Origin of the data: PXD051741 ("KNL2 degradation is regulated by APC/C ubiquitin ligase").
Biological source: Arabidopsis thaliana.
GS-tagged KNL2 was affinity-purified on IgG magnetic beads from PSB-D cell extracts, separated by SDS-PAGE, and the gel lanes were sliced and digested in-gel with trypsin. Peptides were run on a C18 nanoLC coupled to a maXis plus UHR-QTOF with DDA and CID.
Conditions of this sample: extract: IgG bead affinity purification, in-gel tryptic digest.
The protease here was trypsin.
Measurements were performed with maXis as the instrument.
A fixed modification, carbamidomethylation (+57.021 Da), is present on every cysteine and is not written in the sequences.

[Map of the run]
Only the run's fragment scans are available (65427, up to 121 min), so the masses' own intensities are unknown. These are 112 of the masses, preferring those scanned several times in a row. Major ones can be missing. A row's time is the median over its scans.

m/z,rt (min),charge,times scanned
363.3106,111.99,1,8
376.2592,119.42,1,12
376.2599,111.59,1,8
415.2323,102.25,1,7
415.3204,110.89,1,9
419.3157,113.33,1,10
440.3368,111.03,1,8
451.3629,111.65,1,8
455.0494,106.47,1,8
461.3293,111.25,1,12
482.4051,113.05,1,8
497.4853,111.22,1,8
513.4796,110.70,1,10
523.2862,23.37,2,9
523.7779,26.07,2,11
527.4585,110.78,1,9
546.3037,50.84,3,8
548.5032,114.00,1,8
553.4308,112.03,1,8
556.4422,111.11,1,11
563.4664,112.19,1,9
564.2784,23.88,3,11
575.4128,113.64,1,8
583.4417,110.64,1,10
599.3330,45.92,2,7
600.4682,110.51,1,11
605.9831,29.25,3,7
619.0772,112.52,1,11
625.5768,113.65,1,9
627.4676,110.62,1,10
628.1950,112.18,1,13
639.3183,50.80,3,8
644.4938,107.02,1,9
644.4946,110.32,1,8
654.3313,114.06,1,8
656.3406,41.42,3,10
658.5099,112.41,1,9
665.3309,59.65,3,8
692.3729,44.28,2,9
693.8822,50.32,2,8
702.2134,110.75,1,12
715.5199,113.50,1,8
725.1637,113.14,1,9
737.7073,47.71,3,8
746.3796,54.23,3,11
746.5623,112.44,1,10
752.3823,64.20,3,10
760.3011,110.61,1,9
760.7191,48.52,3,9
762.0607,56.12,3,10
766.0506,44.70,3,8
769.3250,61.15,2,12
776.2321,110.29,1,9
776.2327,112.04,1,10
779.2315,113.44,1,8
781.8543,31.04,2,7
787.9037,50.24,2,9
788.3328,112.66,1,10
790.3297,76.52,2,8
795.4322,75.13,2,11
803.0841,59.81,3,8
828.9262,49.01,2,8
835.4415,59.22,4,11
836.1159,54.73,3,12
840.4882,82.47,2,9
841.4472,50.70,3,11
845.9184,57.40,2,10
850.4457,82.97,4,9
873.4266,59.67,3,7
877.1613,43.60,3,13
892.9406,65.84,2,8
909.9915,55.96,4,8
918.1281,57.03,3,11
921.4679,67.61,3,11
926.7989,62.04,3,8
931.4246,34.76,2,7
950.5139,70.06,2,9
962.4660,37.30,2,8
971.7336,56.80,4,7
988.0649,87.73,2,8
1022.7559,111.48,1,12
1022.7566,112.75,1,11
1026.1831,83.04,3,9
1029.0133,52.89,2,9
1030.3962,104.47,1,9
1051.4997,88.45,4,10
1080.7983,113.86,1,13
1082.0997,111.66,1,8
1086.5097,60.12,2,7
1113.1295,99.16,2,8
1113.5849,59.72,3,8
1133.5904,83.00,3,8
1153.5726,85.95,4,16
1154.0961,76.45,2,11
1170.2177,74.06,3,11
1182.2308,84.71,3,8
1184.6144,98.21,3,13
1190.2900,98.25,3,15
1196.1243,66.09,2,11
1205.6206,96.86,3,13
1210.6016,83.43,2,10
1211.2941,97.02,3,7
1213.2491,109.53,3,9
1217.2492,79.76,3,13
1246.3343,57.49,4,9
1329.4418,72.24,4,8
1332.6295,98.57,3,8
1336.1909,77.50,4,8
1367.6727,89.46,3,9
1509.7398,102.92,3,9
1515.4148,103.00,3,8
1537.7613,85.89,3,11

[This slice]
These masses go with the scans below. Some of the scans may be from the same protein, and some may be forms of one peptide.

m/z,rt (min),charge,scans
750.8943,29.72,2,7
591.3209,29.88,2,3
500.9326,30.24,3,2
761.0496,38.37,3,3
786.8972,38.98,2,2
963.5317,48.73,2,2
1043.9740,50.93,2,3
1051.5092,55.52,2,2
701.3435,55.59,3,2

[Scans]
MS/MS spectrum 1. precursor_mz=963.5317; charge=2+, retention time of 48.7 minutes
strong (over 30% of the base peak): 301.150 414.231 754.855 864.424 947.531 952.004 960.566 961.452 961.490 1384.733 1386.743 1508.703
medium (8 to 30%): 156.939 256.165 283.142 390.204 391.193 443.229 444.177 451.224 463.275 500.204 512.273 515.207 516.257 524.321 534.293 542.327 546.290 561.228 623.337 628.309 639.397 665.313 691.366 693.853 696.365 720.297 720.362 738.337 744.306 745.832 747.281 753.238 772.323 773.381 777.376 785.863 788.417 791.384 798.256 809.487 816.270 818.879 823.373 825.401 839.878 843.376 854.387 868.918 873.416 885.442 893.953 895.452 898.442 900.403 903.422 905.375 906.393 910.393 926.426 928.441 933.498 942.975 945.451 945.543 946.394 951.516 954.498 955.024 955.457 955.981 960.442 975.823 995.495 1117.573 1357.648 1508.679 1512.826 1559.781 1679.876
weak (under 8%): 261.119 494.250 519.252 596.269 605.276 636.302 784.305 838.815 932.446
Peak identities: 283.14 is b3-H2O, 301.15 is b3, 414.23 is b4, 524.32 is b5-H2O, 542.33 is b5, 546.29 is y4, 788.42 is y6, 809.49 is b8, 885.44 is y7-H2O, 955.02 is precursor-NH3++, 1117.57 is y9, 1384.73 is y12, 1512.83 is y13
Best candidate: ATQLKPAVTIDLEELER [probable]
From: Monodehydroascorbate reductase 4, peroxisomal (MDAR4, Q9LK94)

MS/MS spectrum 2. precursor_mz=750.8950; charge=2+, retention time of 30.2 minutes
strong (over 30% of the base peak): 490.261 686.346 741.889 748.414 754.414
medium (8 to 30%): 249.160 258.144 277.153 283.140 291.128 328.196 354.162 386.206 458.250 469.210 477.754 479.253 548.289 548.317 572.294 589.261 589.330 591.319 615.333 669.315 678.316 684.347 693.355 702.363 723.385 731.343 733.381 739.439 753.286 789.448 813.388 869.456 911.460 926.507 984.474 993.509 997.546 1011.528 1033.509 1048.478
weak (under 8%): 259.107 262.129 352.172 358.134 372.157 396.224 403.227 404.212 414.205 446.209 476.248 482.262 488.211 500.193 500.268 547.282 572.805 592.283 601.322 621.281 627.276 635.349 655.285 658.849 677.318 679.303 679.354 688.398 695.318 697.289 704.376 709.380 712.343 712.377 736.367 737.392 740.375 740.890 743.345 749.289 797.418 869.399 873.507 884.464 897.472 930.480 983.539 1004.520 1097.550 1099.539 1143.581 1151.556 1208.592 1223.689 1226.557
Peak identities: 258.14 is y2-NH3, 386.21 is y3-NH3, 403.23 is y3, 490.26 is y4, 572.81 is y10++, 589.33 is y5, 601.32 is y11++, 684.35 is a7, 688.40 is y6, 712.34 is b7, 741.89 is precursor-H2O++, 789.45 is y7, 813.39 is b8, 926.51 is y8, 993.51 is b10-H2O, 997.55 is y9, 1011.53 is b10, 1208.59 is b12-H2O
Best candidate: EGLGFAHTVVSQQK [secure]
From: Monodehydroascorbate reductase 4, peroxisomal (MDAR4, Q9LK94)

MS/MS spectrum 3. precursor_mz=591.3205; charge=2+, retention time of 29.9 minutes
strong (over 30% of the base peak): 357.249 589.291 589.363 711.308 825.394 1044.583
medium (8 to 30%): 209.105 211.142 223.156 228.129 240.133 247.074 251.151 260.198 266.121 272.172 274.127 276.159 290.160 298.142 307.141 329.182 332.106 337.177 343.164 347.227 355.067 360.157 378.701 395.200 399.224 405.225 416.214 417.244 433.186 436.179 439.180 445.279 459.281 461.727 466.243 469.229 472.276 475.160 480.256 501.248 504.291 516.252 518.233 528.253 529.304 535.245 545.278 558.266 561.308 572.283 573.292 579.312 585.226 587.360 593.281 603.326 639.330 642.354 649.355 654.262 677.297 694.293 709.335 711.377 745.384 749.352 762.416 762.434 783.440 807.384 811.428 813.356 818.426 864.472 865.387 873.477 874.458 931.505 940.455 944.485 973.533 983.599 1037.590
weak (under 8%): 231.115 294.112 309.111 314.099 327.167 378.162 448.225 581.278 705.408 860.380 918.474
Peak identities: 209.11 is b2, 260.20 is y2, 290.16 is b3-H2O, 329.18 is int AVSA, 357.25 is y3, 360.16 is int IMD, 395.20 is b4, 448.23 is b5-H2O, 461.73 is b9++, 466.24 is b5, 472.28 is y4, 561.31 is b6-H2O, 603.33 is y5, 807.38 is b8-H2O, 825.39 is b8, 874.46 is y8, 973.53 is y9, 1044.58 is y10
Best candidate: HAVSAIMDPIK [secure]
From: Monodehydroascorbate reductase 4, peroxisomal (MDAR4, Q9LK94)

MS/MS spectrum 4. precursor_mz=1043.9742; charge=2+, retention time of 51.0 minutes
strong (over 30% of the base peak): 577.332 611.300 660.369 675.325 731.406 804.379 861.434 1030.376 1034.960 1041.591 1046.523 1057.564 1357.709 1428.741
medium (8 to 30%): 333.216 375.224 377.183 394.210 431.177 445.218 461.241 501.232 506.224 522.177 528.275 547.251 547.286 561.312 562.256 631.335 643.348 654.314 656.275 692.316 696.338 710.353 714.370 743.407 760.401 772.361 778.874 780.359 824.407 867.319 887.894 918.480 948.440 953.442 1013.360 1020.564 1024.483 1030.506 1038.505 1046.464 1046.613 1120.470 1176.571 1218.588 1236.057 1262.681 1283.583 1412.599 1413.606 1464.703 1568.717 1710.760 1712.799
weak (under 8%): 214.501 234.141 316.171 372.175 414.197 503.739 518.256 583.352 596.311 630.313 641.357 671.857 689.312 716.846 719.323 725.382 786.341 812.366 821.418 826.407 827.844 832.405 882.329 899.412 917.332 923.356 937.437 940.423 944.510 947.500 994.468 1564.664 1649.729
Peak identities: 372.18 is b3, 501.23 is b4-H2O, 611.30 is y4, 675.33 is b6, 710.35 is y5, 804.38 is b7, 824.41 is y6, 948.44 is b9, 953.44 is y7, 1024.48 is y8, 1034.96 is precursor-H2O++, 1283.58 is y11, 1412.60 is y12, 1413.61 is y12 13C, 1568.72 is y14
Best candidate: LEEFGVEGSDAENVCYLR [secure]
From: Monodehydroascorbate reductase 4, peroxisomal (MDAR4, Q9LK94)
Likely co-fragmented peptide: NYVDMDEYPVTTELQNR, 2+, precursor 1043.97. Ions: 377.18 is b3, 861.43 is y7, 867.32 is b7, 1030.38 is b8, 1057.56 is y9, 1710.76 is y14

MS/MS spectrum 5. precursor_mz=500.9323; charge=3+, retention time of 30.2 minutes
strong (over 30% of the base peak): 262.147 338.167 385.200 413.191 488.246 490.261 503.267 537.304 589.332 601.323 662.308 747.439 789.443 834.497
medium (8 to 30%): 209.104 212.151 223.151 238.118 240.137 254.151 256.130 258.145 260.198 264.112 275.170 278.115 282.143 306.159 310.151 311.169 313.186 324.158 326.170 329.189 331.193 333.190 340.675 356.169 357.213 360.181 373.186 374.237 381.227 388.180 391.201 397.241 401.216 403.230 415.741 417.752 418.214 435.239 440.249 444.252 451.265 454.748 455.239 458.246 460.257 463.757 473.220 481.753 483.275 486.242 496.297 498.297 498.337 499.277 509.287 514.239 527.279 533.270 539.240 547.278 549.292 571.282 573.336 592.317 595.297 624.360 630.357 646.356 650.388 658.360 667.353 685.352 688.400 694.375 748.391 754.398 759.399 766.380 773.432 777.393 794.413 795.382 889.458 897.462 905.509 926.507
The same neutral mass as scan 2, at another charge and at about the same time. Recurring here: scan 2's y3, y4, y5, y6, y7, y8 and y11++.
Peak identities: 258.15 is y2-NH3, 275.17 is y2, 282.14 is b3-H2O, 310.15 is int AHT, 401.22 is y11+++, 403.23 is y3, 413.19 is int GFAH, 454.75 is y8-H2O++, 455.24 is y8-NH3++, 463.76 is y8++, 490.26 is y4, 499.28 is y9++, 589.33 is y5, 592.32 is y11-H2O++, 601.32 is y11++, 688.40 is y6, 789.44 is y7, 795.38 is b8-H2O, 926.51 is y8
Best candidate: EGLGFAHTVVSQQK [secure]
From: Monodehydroascorbate reductase 4, peroxisomal (MDAR4, Q9LK94)

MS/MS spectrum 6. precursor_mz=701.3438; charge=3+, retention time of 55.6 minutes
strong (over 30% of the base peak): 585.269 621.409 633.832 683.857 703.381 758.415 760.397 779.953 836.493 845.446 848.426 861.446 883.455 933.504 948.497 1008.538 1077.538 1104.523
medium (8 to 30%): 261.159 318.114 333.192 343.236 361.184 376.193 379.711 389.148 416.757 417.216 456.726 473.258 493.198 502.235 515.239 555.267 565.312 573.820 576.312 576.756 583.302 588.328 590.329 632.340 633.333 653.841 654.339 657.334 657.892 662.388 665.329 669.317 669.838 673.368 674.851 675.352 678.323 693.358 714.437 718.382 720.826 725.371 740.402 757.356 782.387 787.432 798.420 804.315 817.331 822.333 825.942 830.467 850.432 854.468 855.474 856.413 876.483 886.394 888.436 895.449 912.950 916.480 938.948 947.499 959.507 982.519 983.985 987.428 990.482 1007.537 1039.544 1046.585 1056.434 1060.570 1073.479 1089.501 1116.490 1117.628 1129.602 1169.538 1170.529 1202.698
Peak identities: 343.24 is y3, 632.34 is y12-NH3++, 662.39 is y6, 804.32 is b8-H2O, 822.33 is b8, 876.48 is y8, 912.95 is y18-H2O++, 916.48 is y9-NH3, 933.50 is y9, 1046.59 is y10, 1056.43 is b10, 1117.63 is y11
Best candidate: MQSSDSSVYAIGDVATFPVK [probable]
From: Monodehydroascorbate reductase 4, peroxisomal (MDAR4, Q9LK94)
Likely co-fragmented peptide: MADALVIAHVGGTALWESTR, 3+, precursor 700.03. Ions: 318.11 is b3, 389.15 is b4, 502.24 is b5, 678.32 is y5, 1077.54 is y10

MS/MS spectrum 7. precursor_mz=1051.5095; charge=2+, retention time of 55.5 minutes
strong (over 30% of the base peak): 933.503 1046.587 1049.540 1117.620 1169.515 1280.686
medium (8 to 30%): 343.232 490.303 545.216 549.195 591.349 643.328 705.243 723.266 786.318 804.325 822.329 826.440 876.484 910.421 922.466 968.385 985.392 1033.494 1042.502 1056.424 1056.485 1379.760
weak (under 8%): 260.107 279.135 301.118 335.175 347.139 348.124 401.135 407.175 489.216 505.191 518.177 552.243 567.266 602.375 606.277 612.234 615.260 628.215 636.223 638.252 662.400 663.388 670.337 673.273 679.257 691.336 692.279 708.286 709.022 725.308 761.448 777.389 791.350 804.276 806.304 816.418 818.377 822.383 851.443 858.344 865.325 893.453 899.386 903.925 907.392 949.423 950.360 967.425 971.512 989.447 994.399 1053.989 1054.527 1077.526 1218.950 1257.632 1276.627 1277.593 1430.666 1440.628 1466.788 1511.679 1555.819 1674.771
The same neutral mass as scan 6, at another charge and at about the same time. The peaks in common include scan 6's b8, b10, y3, y8, y9, y10 and y11.
Peak identities: 260.11 is b2, 343.23 is y3, 347.14 is b3, 490.30 is y4, 549.20 is b5, 591.35 is y5, 636.22 is b6, 705.24 is b7-H2O, 723.27 is b7, 761.45 is y7, 804.33 is b8-H2O, 822.33 is b8, 876.48 is y8, 933.50 is y9, 985.39 is b9, 1042.50 is precursor-H2O++, 1046.59 is y10, 1056.42 is b10, 1117.62 is y11, 1169.52 is b11, 1280.69 is y12, 1379.76 is y13, 1440.63 is b14, 1466.79 is y14, 1511.68 is b15
Best candidate: MQSSDSSVYAIGDVATFPVK [secure]
From: Monodehydroascorbate reductase 4, peroxisomal (MDAR4, Q9LK94)

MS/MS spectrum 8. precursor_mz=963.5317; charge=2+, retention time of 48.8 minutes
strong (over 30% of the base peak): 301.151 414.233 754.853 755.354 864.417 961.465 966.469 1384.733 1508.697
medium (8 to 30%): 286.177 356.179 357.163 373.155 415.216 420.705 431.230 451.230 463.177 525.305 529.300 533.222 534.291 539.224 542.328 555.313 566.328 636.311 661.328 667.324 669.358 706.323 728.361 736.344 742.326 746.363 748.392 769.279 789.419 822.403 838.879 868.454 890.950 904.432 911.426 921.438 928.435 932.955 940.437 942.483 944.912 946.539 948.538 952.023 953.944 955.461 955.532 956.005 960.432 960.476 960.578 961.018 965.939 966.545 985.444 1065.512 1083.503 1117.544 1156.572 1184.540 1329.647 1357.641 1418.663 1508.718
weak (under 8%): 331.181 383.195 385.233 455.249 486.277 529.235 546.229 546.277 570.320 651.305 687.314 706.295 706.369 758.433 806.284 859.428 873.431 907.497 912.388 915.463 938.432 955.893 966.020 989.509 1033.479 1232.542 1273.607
The same precursor as scan 1 and at about the same time. The peaks in common include that scan's b3, b4, b5 and y12.
Peak identities: 301.15 is b3, 414.23 is b4, 525.31 is b5-NH3, 542.33 is b5, 748.39 is y13-NH3++, 1384.73 is y12
Best candidate: ATQLKPAVTIDLEELER [uncertain]
From: Monodehydroascorbate reductase 4, peroxisomal (MDAR4, Q9LK94), if the peptide is right

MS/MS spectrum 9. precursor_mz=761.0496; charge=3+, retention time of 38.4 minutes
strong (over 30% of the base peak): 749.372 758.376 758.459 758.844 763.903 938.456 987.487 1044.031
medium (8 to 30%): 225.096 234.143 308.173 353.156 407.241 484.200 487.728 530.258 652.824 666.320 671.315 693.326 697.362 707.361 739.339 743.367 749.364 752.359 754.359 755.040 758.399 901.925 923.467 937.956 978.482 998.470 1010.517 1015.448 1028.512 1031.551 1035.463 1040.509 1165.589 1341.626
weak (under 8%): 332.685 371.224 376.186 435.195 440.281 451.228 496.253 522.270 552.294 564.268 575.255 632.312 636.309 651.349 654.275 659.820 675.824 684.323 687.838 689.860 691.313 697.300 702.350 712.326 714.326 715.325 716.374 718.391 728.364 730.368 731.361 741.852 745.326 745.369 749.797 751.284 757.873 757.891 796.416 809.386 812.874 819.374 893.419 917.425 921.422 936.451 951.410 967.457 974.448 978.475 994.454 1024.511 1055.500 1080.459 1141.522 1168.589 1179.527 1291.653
Peak identities: 234.14 is y2, 308.17 is b3, 407.24 is b4, 755.04 is precursor-H2O+++, 917.43 is b17++, 937.96 is y17++, 978.48 is y18-H2O++, 987.49 is y18++, 998.47 is y8, 1024.51 is b19++, 1044.03 is y19++
Best candidate: GHLVGSFLEGGTKEEYETISK [probable]
From: Monodehydroascorbate reductase 4, peroxisomal (MDAR4, Q9LK94)

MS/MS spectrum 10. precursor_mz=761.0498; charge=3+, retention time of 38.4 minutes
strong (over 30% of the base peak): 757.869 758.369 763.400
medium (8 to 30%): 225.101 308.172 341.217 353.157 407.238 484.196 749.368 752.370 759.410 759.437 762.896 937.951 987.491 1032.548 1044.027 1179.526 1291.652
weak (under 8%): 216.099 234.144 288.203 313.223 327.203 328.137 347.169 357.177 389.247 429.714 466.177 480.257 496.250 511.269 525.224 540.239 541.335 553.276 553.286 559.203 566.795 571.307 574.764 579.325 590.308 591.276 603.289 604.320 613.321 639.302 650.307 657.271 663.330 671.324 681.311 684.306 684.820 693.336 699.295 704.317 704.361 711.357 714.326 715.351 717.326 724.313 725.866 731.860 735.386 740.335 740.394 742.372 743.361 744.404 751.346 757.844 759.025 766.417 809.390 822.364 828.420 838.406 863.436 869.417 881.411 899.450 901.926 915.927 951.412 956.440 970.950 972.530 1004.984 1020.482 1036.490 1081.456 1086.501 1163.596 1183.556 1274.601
Same precursor as scan 9 and at about the same time. Shared peaks include that scan's b3, b4, y2, y17++, y18++ and y19++.
Peak identities: 234.14 is y2, 308.17 is b3, 407.24 is b4, 671.32 is y12++, 740.39 is y6, 869.42 is y7, 937.95 is y17++, 987.49 is y18++, 1044.03 is y19++
Best candidate: GHLVGSFLEGGTKEEYETISK [probable]
From: Monodehydroascorbate reductase 4, peroxisomal (MDAR4, Q9LK94)

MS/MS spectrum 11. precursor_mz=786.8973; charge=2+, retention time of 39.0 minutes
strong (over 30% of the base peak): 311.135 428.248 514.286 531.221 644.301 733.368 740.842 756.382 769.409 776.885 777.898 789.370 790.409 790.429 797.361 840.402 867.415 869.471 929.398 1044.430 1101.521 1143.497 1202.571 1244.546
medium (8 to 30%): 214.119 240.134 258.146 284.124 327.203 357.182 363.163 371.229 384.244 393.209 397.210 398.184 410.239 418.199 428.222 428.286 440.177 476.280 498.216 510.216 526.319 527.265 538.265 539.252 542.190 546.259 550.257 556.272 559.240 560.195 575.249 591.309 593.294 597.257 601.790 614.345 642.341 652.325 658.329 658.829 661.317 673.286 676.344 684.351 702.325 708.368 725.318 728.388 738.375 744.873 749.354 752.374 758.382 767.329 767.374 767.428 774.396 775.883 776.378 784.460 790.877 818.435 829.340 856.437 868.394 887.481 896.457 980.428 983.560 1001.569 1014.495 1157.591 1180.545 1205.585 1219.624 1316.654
Peak identities: 240.13 is b3-H2O, 258.15 is b3, 371.23 is b4, 476.28 is y4, 591.31 is y5, 601.79 is y10++, 658.33 is y11++, 658.83 is y11++ 13C, 738.38 is y6, 758.38 is y13++, 777.90 is precursor-H2O++, 867.42 is y7, 1014.50 is y8, 1101.52 is y9, 1202.57 is y10
Best candidate: GTVLTSFEFDSNKK [secure]
From: Monodehydroascorbate reductase 4, peroxisomal (MDAR4, Q9LK94)

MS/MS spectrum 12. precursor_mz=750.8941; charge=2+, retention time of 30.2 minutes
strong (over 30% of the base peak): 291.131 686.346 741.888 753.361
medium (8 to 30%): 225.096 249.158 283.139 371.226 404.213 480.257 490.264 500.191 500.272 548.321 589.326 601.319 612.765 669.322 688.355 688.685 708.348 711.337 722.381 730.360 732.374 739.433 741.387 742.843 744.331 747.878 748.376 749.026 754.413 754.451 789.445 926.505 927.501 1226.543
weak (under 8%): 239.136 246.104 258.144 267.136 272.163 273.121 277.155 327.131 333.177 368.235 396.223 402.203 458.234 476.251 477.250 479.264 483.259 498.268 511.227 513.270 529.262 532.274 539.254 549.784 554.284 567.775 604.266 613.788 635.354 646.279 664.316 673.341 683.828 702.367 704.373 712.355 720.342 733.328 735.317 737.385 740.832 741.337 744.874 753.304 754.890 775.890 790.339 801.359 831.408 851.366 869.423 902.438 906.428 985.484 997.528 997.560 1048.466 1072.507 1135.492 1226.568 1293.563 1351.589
The same neutral mass as scan 5, at another charge and at about the same time. The peaks in common include that scan's y4, y5, y7, y8 and y11++.
Peak identities: 258.14 is y2-NH3, 272.16 is a3, 490.26 is y4, 549.78 is b11++, 589.33 is y5, 601.32 is y11++, 669.32 is b13-NH3++, 712.36 is b7, 741.89 is precursor-H2O++, 789.45 is y7, 926.51 is y8, 997.53 is y9
Best candidate: EGLGFAHTVVSQQK [secure]
From: Monodehydroascorbate reductase 4, peroxisomal (MDAR4, Q9LK94)

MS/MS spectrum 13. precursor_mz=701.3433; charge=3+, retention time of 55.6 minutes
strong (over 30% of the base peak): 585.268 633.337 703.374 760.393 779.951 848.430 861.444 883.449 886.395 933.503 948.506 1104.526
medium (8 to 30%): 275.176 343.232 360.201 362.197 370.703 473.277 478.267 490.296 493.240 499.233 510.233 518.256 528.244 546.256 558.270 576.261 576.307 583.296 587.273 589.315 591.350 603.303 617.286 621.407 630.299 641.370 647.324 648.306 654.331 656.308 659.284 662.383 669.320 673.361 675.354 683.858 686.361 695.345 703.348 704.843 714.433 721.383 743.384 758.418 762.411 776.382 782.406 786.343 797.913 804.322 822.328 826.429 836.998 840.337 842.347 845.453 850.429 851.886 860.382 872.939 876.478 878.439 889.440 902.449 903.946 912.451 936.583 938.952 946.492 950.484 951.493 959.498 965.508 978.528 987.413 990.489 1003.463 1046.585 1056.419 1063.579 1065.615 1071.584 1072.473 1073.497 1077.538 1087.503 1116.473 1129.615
The same precursor as scan 6 and at about the same time. Recurring here: that scan's b8, b10, y3, y6, y8, y9 and y10.
Peak identities: 343.23 is y3, 473.28 is y4-NH3, 490.30 is y4, 591.35 is y5, 662.38 is y6, 695.35 is precursor-H2O+++, 804.32 is b8-H2O, 822.33 is b8, 876.48 is y8, 878.44 is y17++, 933.50 is y9, 1046.59 is y10, 1056.42 is b10
Best candidate: MQSSDSSVYAIGDVATFPVK [probable]
From: Monodehydroascorbate reductase 4, peroxisomal (MDAR4, Q9LK94)

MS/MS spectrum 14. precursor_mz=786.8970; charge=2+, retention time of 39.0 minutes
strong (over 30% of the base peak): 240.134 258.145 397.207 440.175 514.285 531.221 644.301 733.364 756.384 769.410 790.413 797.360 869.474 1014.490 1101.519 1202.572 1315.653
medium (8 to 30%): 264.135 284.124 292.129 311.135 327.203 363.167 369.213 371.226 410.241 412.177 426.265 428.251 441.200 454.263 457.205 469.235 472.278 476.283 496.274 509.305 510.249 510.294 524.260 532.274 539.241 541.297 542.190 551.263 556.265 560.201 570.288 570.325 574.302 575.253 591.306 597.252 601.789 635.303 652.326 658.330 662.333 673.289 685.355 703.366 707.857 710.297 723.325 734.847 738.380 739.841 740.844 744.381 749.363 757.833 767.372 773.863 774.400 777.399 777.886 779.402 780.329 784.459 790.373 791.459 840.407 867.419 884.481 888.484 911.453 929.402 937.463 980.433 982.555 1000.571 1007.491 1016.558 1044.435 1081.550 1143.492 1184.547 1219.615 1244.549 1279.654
The same precursor as scan 11 and at about the same time. Recurring here: that scan's y5, y6, y7, y8, y9, y10, y10++ and y11++.
Peak identities: 240.13 is b3-H2O, 258.15 is b3, 371.23 is b4, 454.26 is b5-H2O, 472.28 is b5, 476.28 is y4, 541.30 is b6-H2O, 551.26 is y9++, 591.31 is y5, 601.79 is y10++, 658.33 is y11++, 707.86 is y12++, 738.38 is y6, 777.89 is precursor-H2O++, 867.42 is y7, 1014.49 is y8, 1101.52 is y9, 1184.55 is b11, 1202.57 is y10, 1315.65 is y11
Best candidate: GTVLTSFEFDSNKK [secure]
From: Monodehydroascorbate reductase 4, peroxisomal (MDAR4, Q9LK94)

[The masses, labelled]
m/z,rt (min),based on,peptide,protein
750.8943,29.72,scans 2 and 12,EGLGFAHTVVSQQK,MDAR4
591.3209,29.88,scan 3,HAVSAIMDPIK,MDAR4
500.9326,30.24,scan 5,EGLGFAHTVVSQQK,MDAR4
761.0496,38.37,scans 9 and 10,GHLVGSFLEGGTKEEYETISK,MDAR4
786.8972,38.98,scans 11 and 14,GTVLTSFEFDSNKK,MDAR4
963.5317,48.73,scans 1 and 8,ATQLKPAVTIDLEELER,MDAR4
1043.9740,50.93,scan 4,LEEFGVEGSDAENVCYLR,MDAR4
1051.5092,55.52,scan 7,MQSSDSSVYAIGDVATFPVK,MDAR4
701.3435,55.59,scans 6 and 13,MQSSDSSVYAIGDVATFPVK,MDAR4

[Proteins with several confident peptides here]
- Scans 1, 2, 3, 4, 5, 6, 7, 9, 10, 11, 12, 13 and 14: 7 peptides of Monodehydroascorbate reductase 4, peroxisomal (MDAR4, Q9LK94). These scans cover residues 128-145, 224-237, 284-303, 323-333 and 382-433 of its 488 residues. Scan 8 may belong here too.